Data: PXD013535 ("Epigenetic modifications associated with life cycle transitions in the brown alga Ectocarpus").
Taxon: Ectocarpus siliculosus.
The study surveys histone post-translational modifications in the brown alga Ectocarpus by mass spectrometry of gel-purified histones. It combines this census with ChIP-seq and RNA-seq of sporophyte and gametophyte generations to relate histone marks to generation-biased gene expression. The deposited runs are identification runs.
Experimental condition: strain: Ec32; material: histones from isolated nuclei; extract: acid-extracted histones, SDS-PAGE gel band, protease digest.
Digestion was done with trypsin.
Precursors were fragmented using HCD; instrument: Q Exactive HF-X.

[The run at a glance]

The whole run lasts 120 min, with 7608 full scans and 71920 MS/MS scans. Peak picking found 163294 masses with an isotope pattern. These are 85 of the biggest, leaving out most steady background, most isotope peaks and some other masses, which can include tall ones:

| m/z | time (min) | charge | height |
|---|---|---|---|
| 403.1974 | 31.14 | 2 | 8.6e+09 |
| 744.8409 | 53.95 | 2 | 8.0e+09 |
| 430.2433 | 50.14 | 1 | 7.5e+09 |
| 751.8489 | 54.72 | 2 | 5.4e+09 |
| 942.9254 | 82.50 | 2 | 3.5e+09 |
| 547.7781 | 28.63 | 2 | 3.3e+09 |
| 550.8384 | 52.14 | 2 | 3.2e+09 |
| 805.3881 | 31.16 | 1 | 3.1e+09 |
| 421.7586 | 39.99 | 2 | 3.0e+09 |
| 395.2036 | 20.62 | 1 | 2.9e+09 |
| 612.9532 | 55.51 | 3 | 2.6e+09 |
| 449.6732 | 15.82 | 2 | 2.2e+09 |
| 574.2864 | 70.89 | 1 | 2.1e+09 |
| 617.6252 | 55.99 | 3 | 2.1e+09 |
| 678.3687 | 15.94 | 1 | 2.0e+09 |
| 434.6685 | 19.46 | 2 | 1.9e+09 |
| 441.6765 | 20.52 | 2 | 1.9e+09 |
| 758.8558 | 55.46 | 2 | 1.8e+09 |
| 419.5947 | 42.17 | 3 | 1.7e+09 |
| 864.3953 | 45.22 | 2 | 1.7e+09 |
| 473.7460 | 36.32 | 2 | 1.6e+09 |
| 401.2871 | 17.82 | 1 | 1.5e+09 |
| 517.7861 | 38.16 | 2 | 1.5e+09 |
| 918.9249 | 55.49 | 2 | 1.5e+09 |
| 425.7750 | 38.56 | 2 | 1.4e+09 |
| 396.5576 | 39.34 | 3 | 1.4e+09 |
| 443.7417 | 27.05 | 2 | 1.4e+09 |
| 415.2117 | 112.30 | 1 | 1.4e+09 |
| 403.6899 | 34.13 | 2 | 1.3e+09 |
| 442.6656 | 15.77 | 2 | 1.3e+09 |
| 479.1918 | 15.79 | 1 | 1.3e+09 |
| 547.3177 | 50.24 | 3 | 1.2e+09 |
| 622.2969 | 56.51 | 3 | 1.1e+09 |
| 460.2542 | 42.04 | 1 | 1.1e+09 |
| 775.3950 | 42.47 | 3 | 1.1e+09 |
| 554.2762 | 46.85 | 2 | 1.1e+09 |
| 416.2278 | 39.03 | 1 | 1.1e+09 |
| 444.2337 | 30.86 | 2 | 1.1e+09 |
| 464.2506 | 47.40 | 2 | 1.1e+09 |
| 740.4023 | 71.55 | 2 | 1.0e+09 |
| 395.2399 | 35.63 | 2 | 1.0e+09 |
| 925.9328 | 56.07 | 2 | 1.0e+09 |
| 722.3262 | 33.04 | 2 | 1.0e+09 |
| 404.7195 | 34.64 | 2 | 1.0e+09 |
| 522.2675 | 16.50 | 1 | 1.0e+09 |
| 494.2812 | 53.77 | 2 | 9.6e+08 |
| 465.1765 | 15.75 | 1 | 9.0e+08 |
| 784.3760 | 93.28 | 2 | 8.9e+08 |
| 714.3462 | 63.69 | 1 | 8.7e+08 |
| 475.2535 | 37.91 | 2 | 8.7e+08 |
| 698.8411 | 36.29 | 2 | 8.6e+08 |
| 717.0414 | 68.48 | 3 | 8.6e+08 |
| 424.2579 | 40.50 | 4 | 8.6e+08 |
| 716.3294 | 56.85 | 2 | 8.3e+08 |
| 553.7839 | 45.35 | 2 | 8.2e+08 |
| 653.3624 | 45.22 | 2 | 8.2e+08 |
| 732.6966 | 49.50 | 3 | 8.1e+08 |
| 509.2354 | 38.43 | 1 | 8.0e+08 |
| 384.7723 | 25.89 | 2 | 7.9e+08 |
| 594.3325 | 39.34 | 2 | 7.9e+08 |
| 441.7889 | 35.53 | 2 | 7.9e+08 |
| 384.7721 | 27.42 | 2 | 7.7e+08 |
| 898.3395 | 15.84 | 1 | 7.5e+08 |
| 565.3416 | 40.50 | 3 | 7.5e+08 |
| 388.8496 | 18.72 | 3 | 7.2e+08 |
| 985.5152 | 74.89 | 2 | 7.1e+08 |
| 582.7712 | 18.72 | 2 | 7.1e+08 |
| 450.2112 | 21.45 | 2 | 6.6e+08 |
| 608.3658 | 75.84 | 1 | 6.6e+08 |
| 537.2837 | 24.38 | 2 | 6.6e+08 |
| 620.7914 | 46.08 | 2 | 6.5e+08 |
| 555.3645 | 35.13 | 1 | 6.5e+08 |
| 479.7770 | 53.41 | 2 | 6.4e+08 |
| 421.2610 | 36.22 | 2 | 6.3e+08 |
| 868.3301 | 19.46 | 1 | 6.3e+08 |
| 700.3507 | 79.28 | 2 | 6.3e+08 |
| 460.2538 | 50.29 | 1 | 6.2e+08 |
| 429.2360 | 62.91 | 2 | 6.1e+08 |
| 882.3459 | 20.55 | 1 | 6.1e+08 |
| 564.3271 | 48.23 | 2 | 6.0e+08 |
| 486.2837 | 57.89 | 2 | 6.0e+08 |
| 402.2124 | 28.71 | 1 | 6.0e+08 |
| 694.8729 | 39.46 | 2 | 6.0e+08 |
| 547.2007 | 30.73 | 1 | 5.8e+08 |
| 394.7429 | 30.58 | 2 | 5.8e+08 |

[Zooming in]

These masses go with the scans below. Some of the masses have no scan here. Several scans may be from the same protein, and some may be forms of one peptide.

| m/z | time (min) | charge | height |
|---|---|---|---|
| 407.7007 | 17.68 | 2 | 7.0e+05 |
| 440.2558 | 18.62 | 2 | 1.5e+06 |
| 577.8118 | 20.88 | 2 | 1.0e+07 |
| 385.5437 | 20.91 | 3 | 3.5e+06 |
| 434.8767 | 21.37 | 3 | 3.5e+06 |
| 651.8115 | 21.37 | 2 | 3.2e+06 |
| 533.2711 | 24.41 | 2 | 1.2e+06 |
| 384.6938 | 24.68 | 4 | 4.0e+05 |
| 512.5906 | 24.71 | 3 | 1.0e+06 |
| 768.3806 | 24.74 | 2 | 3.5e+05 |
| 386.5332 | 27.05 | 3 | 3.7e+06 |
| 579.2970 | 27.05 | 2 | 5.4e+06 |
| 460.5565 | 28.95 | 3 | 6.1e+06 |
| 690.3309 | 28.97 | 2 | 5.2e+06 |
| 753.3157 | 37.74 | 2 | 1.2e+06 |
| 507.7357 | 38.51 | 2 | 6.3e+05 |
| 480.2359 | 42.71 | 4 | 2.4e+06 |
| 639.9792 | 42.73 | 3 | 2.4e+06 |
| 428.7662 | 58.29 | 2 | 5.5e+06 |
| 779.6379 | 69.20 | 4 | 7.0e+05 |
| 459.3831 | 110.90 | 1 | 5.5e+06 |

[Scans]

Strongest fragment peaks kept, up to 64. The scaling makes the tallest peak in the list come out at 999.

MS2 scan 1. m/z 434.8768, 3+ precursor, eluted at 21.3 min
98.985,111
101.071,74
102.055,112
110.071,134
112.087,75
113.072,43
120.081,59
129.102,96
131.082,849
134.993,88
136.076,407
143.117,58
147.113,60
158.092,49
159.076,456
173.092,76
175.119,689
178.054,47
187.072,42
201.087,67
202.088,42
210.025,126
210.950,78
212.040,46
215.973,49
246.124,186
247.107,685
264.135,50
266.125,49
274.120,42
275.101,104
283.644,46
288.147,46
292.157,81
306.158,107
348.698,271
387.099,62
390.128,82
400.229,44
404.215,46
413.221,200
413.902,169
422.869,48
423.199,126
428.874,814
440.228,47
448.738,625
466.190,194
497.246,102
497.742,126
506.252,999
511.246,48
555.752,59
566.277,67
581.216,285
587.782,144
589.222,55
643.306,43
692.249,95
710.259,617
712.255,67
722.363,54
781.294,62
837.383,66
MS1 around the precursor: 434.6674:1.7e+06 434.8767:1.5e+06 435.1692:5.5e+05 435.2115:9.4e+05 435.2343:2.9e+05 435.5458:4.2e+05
Proposed sequence: QYDAELHRDR
Reliability: near certain
Marked peaks:
m/z 101.07: a1
m/z 102.06: immonium E
m/z 110.07: immonium H
m/z 112.09: immonium R-NH3
m/z 136.08: immonium Y
m/z 158.09: y1-NH3
m/z 159.08: int DA-CO
m/z 173.09: int AE-CO
m/z 175.12: y1
m/z 187.07: int DA
m/z 201.09: int AE
m/z 264.14: a2
m/z 274.12: b2-H2O
m/z 275.10: b2-NH3
m/z 283.64: y4-NH3++
m/z 292.16: y4++
m/z 348.70: y5++
m/z 390.13: b3-NH3
m/z 404.22: y6-H2O++
m/z 413.22: y6++
m/z 428.87: p-H2O+++
m/z 440.23: y7-NH3++
m/z 448.74: y7++
m/z 497.25: y8-H2O++
m/z 497.74: y8-NH3++
m/z 506.25: y8++
m/z 555.75: b9-H2O++
m/z 566.28: y4-NH3
m/z 587.78: y9++
m/z 589.22: b5-H2O

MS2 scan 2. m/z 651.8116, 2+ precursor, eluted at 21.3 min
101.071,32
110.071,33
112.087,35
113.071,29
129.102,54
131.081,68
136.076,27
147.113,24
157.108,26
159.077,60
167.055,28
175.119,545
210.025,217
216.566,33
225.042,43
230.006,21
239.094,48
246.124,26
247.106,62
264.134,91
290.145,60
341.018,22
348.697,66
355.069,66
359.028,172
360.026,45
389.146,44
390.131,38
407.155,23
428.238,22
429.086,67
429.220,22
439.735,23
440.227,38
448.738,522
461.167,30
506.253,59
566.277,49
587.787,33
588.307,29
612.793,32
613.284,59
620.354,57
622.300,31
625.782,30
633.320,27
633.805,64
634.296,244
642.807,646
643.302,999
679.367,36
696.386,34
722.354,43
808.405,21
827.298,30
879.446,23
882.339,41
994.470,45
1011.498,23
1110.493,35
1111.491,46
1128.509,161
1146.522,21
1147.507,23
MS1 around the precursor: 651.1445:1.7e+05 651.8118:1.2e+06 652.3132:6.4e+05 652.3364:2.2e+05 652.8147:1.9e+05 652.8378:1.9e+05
Same neutral mass as scan 1, in a different charge state and at about the same time. Recurring here: that scan's y1, y5++, y7++, y8++ and y9++.
Proposed sequence: QYDAELHRDR
Reliability: near certain
Marked peaks:
m/z 101.07: a1
m/z 110.07: immonium H
m/z 112.09: immonium R-NH3
m/z 136.08: immonium Y
m/z 157.11: y1-H2O
m/z 175.12: y1
m/z 264.13: a2
m/z 290.15: y2
m/z 348.70: y5++
m/z 389.15: b3-H2O
m/z 390.13: b3-NH3
m/z 407.16: b3
m/z 428.24: y3-H2O
m/z 429.22: y3-NH3
m/z 439.74: y7-H2O++
m/z 440.23: y7-NH3++
m/z 448.74: y7++
m/z 461.17: b4-NH3
m/z 506.25: y8++
m/z 566.28: y4-NH3
m/z 587.79: y9++
m/z 642.81: p-H2O++
m/z 643.30: p-NH3++
m/z 679.37: y5-NH3
m/z 696.39: y5
m/z 808.41: y6-NH3
m/z 879.45: y7-NH3
m/z 994.47: y8-NH3
m/z 1011.50: y8
m/z 1110.49: b9-H2O
m/z 1111.49: b9-NH3
m/z 1128.51: b9

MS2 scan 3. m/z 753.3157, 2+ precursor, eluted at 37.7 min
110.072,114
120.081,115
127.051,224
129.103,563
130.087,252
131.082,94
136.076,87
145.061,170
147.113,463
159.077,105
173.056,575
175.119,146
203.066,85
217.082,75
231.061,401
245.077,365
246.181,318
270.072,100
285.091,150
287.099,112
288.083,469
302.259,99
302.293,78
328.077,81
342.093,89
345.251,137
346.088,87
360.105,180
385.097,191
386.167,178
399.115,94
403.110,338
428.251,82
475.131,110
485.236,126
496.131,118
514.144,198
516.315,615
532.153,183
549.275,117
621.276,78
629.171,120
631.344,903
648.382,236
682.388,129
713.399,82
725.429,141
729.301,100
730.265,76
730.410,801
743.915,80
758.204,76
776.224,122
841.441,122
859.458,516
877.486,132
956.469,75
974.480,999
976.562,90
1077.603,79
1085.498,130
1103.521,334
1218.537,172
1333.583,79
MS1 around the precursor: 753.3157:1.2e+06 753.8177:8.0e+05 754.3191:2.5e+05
Proposed sequence: GDDDEDEVDGNVVK
Reliability: near certain
Marked peaks:
m/z 129.10: y1-H2O
m/z 130.09: y1-NH3
m/z 145.06: a2
m/z 147.11: y1
m/z 173.06: b2
m/z 203.07: int DD-CO
m/z 217.08: int DE-CO
m/z 231.06: int DD
m/z 245.08: int DE
m/z 246.18: y2
m/z 270.07: b3-H2O
m/z 287.10: int DGN
m/z 288.08: b3
m/z 342.09: int DDE-H2O
m/z 345.25: y3
m/z 346.09: int DDD
m/z 360.11: int DDE
m/z 385.10: b4-H2O
m/z 386.17: int VDGN
m/z 403.11: b4
m/z 475.13: int DDDE
m/z 514.14: b5-H2O
m/z 516.32: y5
m/z 532.15: b5
m/z 629.17: b6-H2O
m/z 631.34: y6
m/z 730.41: y7
m/z 776.22: b7
m/z 841.44: y8-H2O
m/z 859.46: y8
m/z 956.47: y9-H2O
m/z 974.48: y9
m/z 1103.52: y10
m/z 1333.58: y12

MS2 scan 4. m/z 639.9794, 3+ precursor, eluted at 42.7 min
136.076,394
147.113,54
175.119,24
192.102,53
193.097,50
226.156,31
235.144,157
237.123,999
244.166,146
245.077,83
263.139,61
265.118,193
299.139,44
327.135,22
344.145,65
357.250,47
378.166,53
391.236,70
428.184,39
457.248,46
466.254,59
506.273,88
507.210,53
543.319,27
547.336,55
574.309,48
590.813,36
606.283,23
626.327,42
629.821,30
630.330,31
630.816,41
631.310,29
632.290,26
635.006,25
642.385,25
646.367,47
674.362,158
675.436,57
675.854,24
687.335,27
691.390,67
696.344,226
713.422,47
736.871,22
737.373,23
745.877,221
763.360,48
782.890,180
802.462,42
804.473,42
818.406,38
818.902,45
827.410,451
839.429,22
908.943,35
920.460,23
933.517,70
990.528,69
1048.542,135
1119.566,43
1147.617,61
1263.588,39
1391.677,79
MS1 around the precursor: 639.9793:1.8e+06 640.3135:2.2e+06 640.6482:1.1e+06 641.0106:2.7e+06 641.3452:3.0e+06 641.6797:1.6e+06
Proposed sequence: TYYVDEVDEEKRPFK
Reliability: near certain
Marked peaks:
m/z 136.08: immonium Y
m/z 147.11: y1
m/z 235.14: int YV-CO
m/z 237.12: a2
m/z 245.08: int DE
m/z 263.14: int YV
m/z 265.12: b2
m/z 299.14: int YY-CO
m/z 327.14: int YY
m/z 344.15: int VDE
m/z 378.17: int YVD
m/z 391.24: y3
m/z 428.18: b3
m/z 507.21: int YVDE
m/z 547.34: y4
m/z 574.31: y9++
m/z 629.82: y10-H2O++
m/z 675.44: y5
m/z 687.34: y11-H2O++
m/z 696.34: y11++
m/z 736.87: y12-H2O++
m/z 737.37: y12-H2O++ 13C
m/z 745.88: y12++
m/z 804.47: y6
m/z 818.41: y13-H2O++
m/z 818.90: y13-NH3++
m/z 827.41: y13++
m/z 908.94: y14++
m/z 933.52: y7
m/z 1048.54: y8
m/z 1147.62: y9
m/z 1391.68: y11

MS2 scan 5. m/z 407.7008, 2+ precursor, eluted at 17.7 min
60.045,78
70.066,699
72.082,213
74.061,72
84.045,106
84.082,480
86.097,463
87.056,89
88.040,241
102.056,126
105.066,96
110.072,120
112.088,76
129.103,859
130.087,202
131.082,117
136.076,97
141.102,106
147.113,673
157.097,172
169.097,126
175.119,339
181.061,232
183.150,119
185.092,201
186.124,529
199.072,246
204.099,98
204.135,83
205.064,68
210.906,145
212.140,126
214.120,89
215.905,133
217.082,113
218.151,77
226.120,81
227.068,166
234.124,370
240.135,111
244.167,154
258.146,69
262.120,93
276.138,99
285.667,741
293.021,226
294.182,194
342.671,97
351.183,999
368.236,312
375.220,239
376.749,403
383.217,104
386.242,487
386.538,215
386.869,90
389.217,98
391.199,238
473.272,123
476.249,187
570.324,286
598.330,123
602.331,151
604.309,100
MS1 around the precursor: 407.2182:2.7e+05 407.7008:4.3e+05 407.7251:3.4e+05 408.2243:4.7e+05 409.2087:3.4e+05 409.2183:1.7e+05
Proposed sequence: EDPSPAAK
Reliability: very likely
Marked peaks:
m/z 60.05: immonium S
m/z 70.07: immonium P
m/z 84.05: immonium E-H2O
m/z 84.08: immonium K-NH3
m/z 88.04: immonium D
m/z 102.06: a1
m/z 129.10: y1-H2O
m/z 130.09: y1-NH3
m/z 147.11: y1
m/z 217.08: a2
m/z 218.15: y2
m/z 227.07: b2-H2O
m/z 240.14: int PAA
m/z 285.67: y6++
m/z 386.24: y4
m/z 473.27: y5
m/z 570.32: y6

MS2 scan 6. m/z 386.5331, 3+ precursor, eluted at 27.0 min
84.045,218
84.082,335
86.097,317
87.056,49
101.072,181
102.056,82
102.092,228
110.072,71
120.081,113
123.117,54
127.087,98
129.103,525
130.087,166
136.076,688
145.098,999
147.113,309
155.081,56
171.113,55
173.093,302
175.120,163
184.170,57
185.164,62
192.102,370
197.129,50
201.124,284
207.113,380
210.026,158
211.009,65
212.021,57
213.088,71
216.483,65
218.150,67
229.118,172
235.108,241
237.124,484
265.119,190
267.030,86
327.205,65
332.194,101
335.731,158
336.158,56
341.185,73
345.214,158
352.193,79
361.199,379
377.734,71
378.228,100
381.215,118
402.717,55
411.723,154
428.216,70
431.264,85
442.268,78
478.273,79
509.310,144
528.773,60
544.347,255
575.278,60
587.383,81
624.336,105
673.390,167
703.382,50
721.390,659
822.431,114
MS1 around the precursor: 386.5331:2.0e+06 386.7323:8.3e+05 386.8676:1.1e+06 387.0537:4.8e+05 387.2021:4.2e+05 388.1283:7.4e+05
Proposed sequence: TAYTPDKSFK
Reliability: near certain
Marked peaks:
m/z 84.08: immonium K-NH3
m/z 120.08: immonium F
m/z 129.10: y1-H2O
m/z 130.09: y1-NH3
m/z 136.08: immonium Y
m/z 145.10: a2
m/z 147.11: y1
m/z 155.08: b2-H2O
m/z 173.09: b2
m/z 207.11: int AY-CO
m/z 213.09: int PD
m/z 235.11: int AY
m/z 237.12: int YT-CO
m/z 265.12: int YT
m/z 336.16: b3
m/z 341.19: int PDK
m/z 352.19: y6-H2O++
m/z 361.20: y6++
m/z 381.22: y3
m/z 402.72: y7-H2O++
m/z 411.72: y7++
m/z 428.22: int PDKS
m/z 509.31: y4
m/z 528.77: y9++
m/z 624.34: y5
m/z 703.38: y6-H2O
m/z 721.39: y6
m/z 822.43: y7

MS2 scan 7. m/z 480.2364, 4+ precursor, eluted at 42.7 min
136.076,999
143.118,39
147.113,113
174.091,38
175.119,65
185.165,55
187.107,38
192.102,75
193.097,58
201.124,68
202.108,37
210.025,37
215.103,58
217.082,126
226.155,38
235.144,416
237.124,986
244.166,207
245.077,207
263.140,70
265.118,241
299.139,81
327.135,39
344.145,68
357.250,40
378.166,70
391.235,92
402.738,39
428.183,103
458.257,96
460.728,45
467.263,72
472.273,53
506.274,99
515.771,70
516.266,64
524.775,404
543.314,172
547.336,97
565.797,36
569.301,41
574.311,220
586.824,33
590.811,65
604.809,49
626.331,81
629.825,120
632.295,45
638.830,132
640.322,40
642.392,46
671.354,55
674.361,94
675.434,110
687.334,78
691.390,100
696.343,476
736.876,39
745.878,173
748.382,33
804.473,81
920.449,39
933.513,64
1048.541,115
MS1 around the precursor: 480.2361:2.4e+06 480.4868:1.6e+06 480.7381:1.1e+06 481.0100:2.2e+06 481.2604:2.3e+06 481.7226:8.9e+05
Same neutral mass as scan 4, at another charge and at about the same time. The peaks in common include that scan's y4, y5, y6, y7, y8, y9++, y11++ and y12++.
Proposed sequence: TYYVDEVDEEKRPFK
Reliability: near certain
Marked peaks:
m/z 136.08: immonium Y
m/z 147.11: y1
m/z 187.11: int VD-CO
m/z 215.10: int VD
m/z 217.08: int DE-CO
m/z 235.14: int YV-CO
m/z 237.12: a2
m/z 245.08: int DE
m/z 263.14: int YV
m/z 265.12: b2
m/z 299.14: int YY-CO
m/z 327.14: int YY
m/z 344.15: int VDE
m/z 378.17: int YVD
m/z 391.24: y3
m/z 402.74: y6++
m/z 428.18: b3
m/z 458.26: y7-H2O++
m/z 467.26: y7++
m/z 515.77: y8-H2O++
m/z 516.27: y8-NH3++
m/z 524.78: y8++
m/z 547.34: y4
m/z 565.80: y9-NH3++
m/z 574.31: y9++
m/z 629.83: y10-H2O++
m/z 638.83: y10++
m/z 675.43: y5
m/z 687.33: y11-H2O++
m/z 696.34: y11++
m/z 736.88: y12-H2O++
m/z 745.88: y12++
m/z 804.47: y6
m/z 933.51: y7
m/z 1048.54: y8
Likely co-fragmented peptide: TRTFPAKEGGYAVADLPK/4 at m/z 481.01, with y2 244.17, y3 357.25, y4 472.27, b4 506.27, y5 543.31, b6 674.36

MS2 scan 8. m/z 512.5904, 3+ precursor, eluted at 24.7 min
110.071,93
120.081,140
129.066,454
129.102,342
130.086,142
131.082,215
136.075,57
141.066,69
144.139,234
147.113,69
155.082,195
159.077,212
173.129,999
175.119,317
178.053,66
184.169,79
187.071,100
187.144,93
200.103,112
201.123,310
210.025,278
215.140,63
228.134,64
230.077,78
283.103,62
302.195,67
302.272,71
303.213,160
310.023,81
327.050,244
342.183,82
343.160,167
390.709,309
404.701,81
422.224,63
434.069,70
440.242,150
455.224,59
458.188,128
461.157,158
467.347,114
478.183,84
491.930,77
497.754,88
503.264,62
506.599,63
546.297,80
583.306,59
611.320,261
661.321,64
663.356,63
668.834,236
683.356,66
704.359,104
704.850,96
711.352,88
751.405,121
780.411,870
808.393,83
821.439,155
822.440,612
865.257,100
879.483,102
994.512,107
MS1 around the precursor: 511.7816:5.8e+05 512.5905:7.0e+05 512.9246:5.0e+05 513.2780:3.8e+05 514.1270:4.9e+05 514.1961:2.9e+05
Proposed sequence: GAADGGLDVPHNEKR
Reliability: near certain
Marked peaks:
m/z 110.07: immonium H
m/z 129.07: b2
m/z 175.12: y1
m/z 200.10: b3
m/z 228.13: int GGL
m/z 230.08: int DGG
m/z 303.21: y2
m/z 342.18: y5++
m/z 343.16: int DGGL
m/z 390.71: y6++
m/z 440.24: y7++
m/z 497.75: y8++
m/z 546.30: y4
m/z 611.32: y11++
m/z 668.83: y12++
m/z 683.36: y5
m/z 704.36: y13++
m/z 780.41: y6
m/z 879.48: y7
m/z 994.51: y8

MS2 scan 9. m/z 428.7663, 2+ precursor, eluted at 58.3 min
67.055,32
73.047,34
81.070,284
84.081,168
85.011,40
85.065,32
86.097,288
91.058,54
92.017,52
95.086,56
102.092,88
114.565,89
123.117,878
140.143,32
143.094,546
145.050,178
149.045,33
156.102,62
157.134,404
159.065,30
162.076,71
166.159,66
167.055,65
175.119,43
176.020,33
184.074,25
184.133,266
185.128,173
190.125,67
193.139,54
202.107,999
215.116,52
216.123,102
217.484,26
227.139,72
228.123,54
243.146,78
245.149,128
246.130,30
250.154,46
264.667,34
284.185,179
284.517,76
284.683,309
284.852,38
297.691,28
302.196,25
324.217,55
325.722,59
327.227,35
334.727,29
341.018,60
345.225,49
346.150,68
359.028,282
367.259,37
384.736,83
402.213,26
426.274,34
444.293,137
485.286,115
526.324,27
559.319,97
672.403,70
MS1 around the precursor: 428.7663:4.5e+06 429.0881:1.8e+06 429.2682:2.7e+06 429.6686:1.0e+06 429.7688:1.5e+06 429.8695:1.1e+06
Proposed sequence: ALLDVGIR
Reliability: likely
Also possible: AILDVVAR - long shot
Marked peaks for the leading candidate:
m/z 86.10: immonium L/I
m/z 157.13: a2
m/z 175.12: y1
m/z 185.13: b2
m/z 345.23: y3
m/z 384.74: y7-NH3++
m/z 444.29: y4
m/z 559.32: y5
m/z 672.40: y6

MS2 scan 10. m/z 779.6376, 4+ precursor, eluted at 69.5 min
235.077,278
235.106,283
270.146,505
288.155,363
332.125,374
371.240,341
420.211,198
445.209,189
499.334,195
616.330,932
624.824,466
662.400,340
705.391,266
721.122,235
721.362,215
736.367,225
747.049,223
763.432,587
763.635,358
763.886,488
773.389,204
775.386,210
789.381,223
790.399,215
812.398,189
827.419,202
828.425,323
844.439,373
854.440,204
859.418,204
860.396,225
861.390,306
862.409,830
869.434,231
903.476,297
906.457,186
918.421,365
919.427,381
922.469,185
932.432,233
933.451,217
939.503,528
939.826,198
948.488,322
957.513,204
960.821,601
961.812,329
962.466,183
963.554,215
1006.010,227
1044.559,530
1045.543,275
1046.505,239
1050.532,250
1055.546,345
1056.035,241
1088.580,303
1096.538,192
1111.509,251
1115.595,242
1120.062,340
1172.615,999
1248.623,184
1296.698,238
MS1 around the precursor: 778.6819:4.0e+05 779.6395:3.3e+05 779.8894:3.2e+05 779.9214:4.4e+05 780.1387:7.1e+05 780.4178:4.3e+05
Proposed sequence: no confident match

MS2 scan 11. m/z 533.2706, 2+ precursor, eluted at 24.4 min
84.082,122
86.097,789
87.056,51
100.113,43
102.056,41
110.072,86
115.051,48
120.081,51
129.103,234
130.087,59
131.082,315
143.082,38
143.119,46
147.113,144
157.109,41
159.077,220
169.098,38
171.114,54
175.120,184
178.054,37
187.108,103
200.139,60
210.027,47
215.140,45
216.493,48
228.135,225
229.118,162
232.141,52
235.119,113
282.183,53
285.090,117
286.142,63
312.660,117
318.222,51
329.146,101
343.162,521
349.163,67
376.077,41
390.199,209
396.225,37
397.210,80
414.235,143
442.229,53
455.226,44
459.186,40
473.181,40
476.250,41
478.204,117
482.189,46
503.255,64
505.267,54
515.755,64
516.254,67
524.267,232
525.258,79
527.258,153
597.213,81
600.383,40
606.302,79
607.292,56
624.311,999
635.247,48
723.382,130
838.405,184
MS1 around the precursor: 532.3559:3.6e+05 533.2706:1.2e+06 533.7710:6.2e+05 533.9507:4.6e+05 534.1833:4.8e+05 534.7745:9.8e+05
Proposed sequence: GGLDVPHNEK
Reliability: near certain
Marked peaks:
m/z 84.08: immonium K-NH3
m/z 86.10: immonium L/I
m/z 87.06: a2
m/z 102.06: immonium E
m/z 110.07: immonium H
m/z 115.05: b2
m/z 129.10: y1-H2O
m/z 130.09: y1-NH3
m/z 143.12: int GL-CO
m/z 147.11: y1
m/z 171.11: int GL
m/z 200.14: a3
m/z 228.14: b3
m/z 229.12: int LD
m/z 235.12: int PH
m/z 286.14: int GLD
m/z 312.66: y5++
m/z 343.16: b4
m/z 349.16: int PHN
m/z 390.20: y3
m/z 414.24: a5
m/z 442.23: b5
m/z 476.25: y8++
m/z 478.20: int PHNE
m/z 524.27: p-H2O++
m/z 527.26: y4
m/z 606.30: y5-H2O
m/z 624.31: y5
m/z 723.38: y6
m/z 838.41: y7

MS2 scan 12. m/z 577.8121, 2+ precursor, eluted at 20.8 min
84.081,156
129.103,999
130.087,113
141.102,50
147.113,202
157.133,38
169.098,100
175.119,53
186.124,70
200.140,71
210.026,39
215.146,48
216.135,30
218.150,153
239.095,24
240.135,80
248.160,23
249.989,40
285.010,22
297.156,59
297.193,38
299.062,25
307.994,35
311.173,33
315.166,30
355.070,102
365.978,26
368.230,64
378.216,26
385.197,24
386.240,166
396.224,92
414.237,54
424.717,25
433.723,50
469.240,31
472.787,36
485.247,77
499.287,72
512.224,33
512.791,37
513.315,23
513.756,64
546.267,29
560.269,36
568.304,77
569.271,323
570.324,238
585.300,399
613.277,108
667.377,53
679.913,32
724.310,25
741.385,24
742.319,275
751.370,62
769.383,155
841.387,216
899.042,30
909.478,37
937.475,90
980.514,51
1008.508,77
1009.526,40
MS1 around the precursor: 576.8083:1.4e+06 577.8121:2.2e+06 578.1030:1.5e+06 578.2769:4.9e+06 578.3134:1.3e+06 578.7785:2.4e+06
Compared with scan 5, the neutral mass is about 340.22 Da heavier. Recurring here: that scan's y1, y2, y4 and y6.
Proposed sequence: AIREDPSPAAK
Reliability: near certain
Marked peaks:
m/z 84.08: immonium K-NH3
m/z 129.10: y1-H2O
m/z 130.09: y1-NH3
m/z 147.11: y1
m/z 157.13: a2
m/z 200.14: y2-H2O
m/z 218.15: y2
m/z 240.14: int PAA
m/z 368.23: y4-H2O
m/z 385.20: b7++
m/z 386.24: y4
m/z 424.72: b8-H2O++
m/z 433.72: b8++
m/z 469.24: b9++
m/z 570.32: y6
m/z 585.30: b5
m/z 741.39: a7
m/z 751.37: b7-H2O
m/z 769.38: b7
m/z 909.48: a9
m/z 937.48: b9
m/z 980.51: a10
m/z 1008.51: b10

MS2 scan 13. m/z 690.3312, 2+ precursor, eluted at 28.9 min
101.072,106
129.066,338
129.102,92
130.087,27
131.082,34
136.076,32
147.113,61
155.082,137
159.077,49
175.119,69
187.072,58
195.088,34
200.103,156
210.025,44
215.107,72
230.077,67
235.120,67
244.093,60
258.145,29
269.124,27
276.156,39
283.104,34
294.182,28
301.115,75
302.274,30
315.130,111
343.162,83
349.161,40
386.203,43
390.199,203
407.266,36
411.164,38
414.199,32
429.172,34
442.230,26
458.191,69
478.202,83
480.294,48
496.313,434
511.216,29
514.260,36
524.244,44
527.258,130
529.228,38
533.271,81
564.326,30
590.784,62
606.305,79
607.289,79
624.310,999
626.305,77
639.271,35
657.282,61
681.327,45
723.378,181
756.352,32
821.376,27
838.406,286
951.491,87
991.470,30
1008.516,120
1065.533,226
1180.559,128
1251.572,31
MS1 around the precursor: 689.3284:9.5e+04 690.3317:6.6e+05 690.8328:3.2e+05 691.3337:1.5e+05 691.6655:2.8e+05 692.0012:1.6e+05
Against scan 8, this peptide measures about 156.10 Da lighter. The peaks in common include scan 8's b2 and b3. Shifted by that mass: scan 8's y2 to 147.11 (y1 here), y4 to 390.20 (y3 here), y5 to 527.26 (y4 here), y6 to 624.31 (y5 here), y7 to 723.38 (y6 here).
Proposed sequence: GAADGGLDVPHNEK
Reliability: near certain
Marked peaks:
m/z 101.07: a2
m/z 129.07: b2
m/z 129.10: y1-H2O
m/z 130.09: y1-NH3
m/z 147.11: y1
m/z 159.08: int AD-CO
m/z 187.07: int AD
m/z 200.10: b3
m/z 230.08: int DGG
m/z 235.12: int PH
m/z 244.09: int NE
m/z 258.15: y2-H2O
m/z 276.16: y2
m/z 301.12: int ADGG
m/z 315.13: b4
m/z 343.16: int DGGL
m/z 349.16: int PHN
m/z 390.20: y3
m/z 411.16: b6-H2O
m/z 429.17: b6
m/z 478.20: int PHNE
m/z 524.24: b7-H2O
m/z 527.26: y4
m/z 533.27: y10++
m/z 590.78: y11++
m/z 606.31: y5-H2O
m/z 607.29: y5-NH3
m/z 624.31: y5
m/z 626.31: y12++
m/z 639.27: b8-H2O
m/z 657.28: b8
m/z 681.33: p-H2O++
m/z 723.38: y6
m/z 756.35: b9
m/z 821.38: y7-NH3
m/z 838.41: y7
m/z 951.49: y8
m/z 1008.52: y9
m/z 1065.53: y10
m/z 1180.56: y11

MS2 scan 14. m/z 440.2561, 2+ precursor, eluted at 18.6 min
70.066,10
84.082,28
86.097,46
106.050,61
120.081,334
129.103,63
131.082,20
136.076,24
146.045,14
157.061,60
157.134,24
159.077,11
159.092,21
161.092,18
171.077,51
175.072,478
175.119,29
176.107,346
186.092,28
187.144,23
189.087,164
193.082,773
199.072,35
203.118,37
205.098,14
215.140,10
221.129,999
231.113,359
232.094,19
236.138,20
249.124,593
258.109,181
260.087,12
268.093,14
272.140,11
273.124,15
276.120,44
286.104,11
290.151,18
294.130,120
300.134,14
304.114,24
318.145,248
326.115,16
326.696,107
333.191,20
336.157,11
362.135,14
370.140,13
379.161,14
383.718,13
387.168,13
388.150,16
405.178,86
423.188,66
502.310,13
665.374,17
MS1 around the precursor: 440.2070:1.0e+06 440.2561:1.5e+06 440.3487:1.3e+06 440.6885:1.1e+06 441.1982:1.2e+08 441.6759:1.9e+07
Proposed sequence: LTYAQRK
Reliability: very likely
Marked peaks:
m/z 84.08: immonium K-NH3
m/z 86.10: immonium L/I
m/z 129.10: y1-H2O
m/z 136.08: immonium Y
m/z 187.14: a2
m/z 215.14: b2
m/z 333.19: y5++
m/z 383.72: y6++
m/z 502.31: y4
m/z 665.37: y5

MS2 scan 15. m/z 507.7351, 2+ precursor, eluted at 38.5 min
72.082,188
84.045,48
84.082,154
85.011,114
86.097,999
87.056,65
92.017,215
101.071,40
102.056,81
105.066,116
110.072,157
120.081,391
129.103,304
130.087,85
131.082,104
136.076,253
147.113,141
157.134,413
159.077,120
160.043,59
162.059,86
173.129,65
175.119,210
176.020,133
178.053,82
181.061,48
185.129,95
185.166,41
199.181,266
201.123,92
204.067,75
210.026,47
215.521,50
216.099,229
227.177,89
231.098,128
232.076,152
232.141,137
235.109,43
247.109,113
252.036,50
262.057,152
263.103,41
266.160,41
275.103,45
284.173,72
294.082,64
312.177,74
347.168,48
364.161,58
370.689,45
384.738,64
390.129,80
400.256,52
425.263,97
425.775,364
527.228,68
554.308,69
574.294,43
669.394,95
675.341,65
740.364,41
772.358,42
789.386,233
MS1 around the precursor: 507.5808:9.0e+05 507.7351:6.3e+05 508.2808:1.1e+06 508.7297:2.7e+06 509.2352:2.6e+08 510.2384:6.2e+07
Proposed sequence: [Gln->pyro-Glu]-QYDAELHR
Reliability: near certain
Marked peaks:
m/z 84.05: a1
m/z 86.10: immonium L/I
m/z 101.07: immonium Q
m/z 102.06: immonium E
m/z 110.07: immonium H
m/z 136.08: immonium Y
m/z 175.12: y1
m/z 247.11: a2
m/z 275.10: b2
m/z 312.18: y2
m/z 370.69: y6++
m/z 390.13: b3
m/z 425.26: y3
m/z 554.31: y4
m/z 740.36: y6
Likely co-fragmented peptide: ILNTNIDGR/2 at m/z 508.28, with b2 227.18, y2 232.14, y3 347.17, y5 574.29, b6 669.39, y6 675.34, y7 789.39

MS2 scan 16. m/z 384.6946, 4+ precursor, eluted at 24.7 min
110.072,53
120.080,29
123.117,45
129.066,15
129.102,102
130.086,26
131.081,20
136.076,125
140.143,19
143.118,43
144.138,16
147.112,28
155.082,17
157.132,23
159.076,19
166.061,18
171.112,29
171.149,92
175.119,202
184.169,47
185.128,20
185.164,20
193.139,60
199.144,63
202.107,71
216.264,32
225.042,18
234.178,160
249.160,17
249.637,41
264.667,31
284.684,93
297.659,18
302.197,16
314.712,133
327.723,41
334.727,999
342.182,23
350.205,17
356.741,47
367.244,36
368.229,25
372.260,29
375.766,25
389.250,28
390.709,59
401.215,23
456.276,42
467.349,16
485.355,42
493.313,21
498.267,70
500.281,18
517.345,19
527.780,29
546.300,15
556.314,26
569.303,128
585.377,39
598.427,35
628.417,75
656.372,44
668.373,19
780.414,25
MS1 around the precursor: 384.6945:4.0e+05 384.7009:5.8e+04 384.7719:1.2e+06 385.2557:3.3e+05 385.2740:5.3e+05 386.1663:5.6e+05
The same neutral mass as scan 8, in a different charge state and at about the same time. Shared peaks include that scan's b2, y1, y4, y5++, y6 and y6++.
Proposed sequence: GAADGGLDVPHNEKR
Reliability: very likely
Marked peaks:
m/z 110.07: immonium H
m/z 129.07: b2
m/z 175.12: y1
m/z 342.18: y5++
m/z 390.71: y6++
m/z 546.30: y4
m/z 780.41: y6
Likely co-fragmented peptide: VVAPPER/2 at m/z 384.22, with b2 199.14, y3 401.22, y4 498.27, y5 569.30, y6 668.37

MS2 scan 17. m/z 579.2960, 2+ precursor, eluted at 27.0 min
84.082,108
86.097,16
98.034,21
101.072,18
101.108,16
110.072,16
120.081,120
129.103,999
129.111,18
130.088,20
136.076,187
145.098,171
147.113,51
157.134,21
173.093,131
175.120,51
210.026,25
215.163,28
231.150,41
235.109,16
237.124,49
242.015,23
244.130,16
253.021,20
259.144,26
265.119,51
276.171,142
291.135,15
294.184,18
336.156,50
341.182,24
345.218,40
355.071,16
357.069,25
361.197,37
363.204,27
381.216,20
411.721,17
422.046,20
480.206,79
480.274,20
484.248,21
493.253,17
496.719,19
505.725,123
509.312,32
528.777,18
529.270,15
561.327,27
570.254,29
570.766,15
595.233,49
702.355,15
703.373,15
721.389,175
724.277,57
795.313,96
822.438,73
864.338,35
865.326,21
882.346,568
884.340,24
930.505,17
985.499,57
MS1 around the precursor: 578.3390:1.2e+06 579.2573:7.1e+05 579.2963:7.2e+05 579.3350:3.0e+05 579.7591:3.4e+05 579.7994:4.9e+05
Same neutral mass as scan 6, at another charge and at about the same time. The peaks in common include scan 6's y1, y3, y4, y6, y6++, y7, y7++ and y9++.
Proposed sequence: TAYTPDKSFK
Reliability: near certain
Marked peaks:
m/z 84.08: immonium K-NH3
m/z 101.11: immonium K
m/z 120.08: immonium F
m/z 129.10: y1-H2O
m/z 130.09: y1-NH3
m/z 136.08: immonium Y
m/z 145.10: a2
m/z 147.11: y1
m/z 173.09: b2
m/z 276.17: y2-H2O
m/z 294.18: y2
m/z 336.16: b3
m/z 341.18: int PDK
m/z 361.20: y6++
m/z 363.20: y3-H2O
m/z 381.22: y3
m/z 411.72: y7++
m/z 484.25: y8-H2O++
m/z 493.25: y8++
m/z 509.31: y4
m/z 528.78: y9++
m/z 703.37: y6-H2O
m/z 721.39: y6
m/z 822.44: y7
m/z 985.50: y8

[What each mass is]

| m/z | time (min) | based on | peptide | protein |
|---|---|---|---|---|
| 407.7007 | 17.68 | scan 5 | EDPSPAAK | Large ribosomal subunit protein uL18 C-terminal eukaryotes domain-containing protein (D8LR22) |
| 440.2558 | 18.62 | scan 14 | LTYAQRK | Large ribosomal subunit protein uL18 C-terminal eukaryotes domain-containing protein (D8LR22) |
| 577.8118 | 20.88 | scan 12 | AIREDPSPAAK | Large ribosomal subunit protein uL18 C-terminal eukaryotes domain-containing protein (D8LR22) |
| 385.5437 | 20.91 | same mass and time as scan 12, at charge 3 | AIREDPSPAAK | Large ribosomal subunit protein uL18 C-terminal eukaryotes domain-containing protein (D8LR22) |
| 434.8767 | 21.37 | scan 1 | QYDAELHRDR | Large ribosomal subunit protein uL18 C-terminal eukaryotes domain-containing protein (D8LR22) |
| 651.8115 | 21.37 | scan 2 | QYDAELHRDR | Large ribosomal subunit protein uL18 C-terminal eukaryotes domain-containing protein (D8LR22) |
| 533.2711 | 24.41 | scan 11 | GGLDVPHNEK | Large ribosomal subunit protein uL18 C-terminal eukaryotes domain-containing protein (D8LR22) |
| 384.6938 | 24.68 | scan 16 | GAADGGLDVPHNEKR | Large ribosomal subunit protein uL18 C-terminal eukaryotes domain-containing protein (D8LR22) |
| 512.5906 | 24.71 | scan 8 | GAADGGLDVPHNEKR | Large ribosomal subunit protein uL18 C-terminal eukaryotes domain-containing protein (D8LR22) |
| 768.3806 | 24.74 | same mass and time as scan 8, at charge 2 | GAADGGLDVPHNEKR | Large ribosomal subunit protein uL18 C-terminal eukaryotes domain-containing protein (D8LR22) |
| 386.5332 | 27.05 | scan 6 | TAYTPDKSFK | Large ribosomal subunit protein uL18 C-terminal eukaryotes domain-containing protein (D8LR22) |
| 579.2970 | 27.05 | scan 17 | TAYTPDKSFK | Large ribosomal subunit protein uL18 C-terminal eukaryotes domain-containing protein (D8LR22) |
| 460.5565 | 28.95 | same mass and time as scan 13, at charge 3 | GAADGGLDVPHNEK | Large ribosomal subunit protein uL18 C-terminal eukaryotes domain-containing protein (D8LR22) |
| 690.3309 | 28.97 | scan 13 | GAADGGLDVPHNEK | Large ribosomal subunit protein uL18 C-terminal eukaryotes domain-containing protein (D8LR22) |
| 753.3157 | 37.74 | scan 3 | GDDDEDEVDGNVVK | Large ribosomal subunit protein uL18 C-terminal eukaryotes domain-containing protein (D8LR22) |
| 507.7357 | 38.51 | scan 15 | [Gln->pyro-Glu]-QYDAELHR | Large ribosomal subunit protein uL18 C-terminal eukaryotes domain-containing protein (D8LR22) |
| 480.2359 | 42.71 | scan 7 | TYYVDEVDEEKRPFK | Large ribosomal subunit protein uL18 C-terminal eukaryotes domain-containing protein (D8LR22) |
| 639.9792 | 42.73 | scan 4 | TYYVDEVDEEKRPFK | Large ribosomal subunit protein uL18 C-terminal eukaryotes domain-containing protein (D8LR22) |
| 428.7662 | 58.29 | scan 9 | ALLDVGIR (uncertain) | Large ribosomal subunit protein uL18 C-terminal eukaryotes domain-containing protein (D8LR22), if the peptide is right |
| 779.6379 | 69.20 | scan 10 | not assigned | - |
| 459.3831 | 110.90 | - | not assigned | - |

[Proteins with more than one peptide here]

- Scans 1, 2, 3, 4, 5, 6, 7, 8, 11, 12, 13, 14, 15, 16 and 17: 11 peptides of Large ribosomal subunit protein uL18 C-terminal eukaryotes domain-containing protein (Esi_0062_0008, D8LR22). These scans cover residues 139-152, 159-173, 195-209, 219-228, 276-296 and 301-307 of its 326 residues. Scan 9 may belong here too.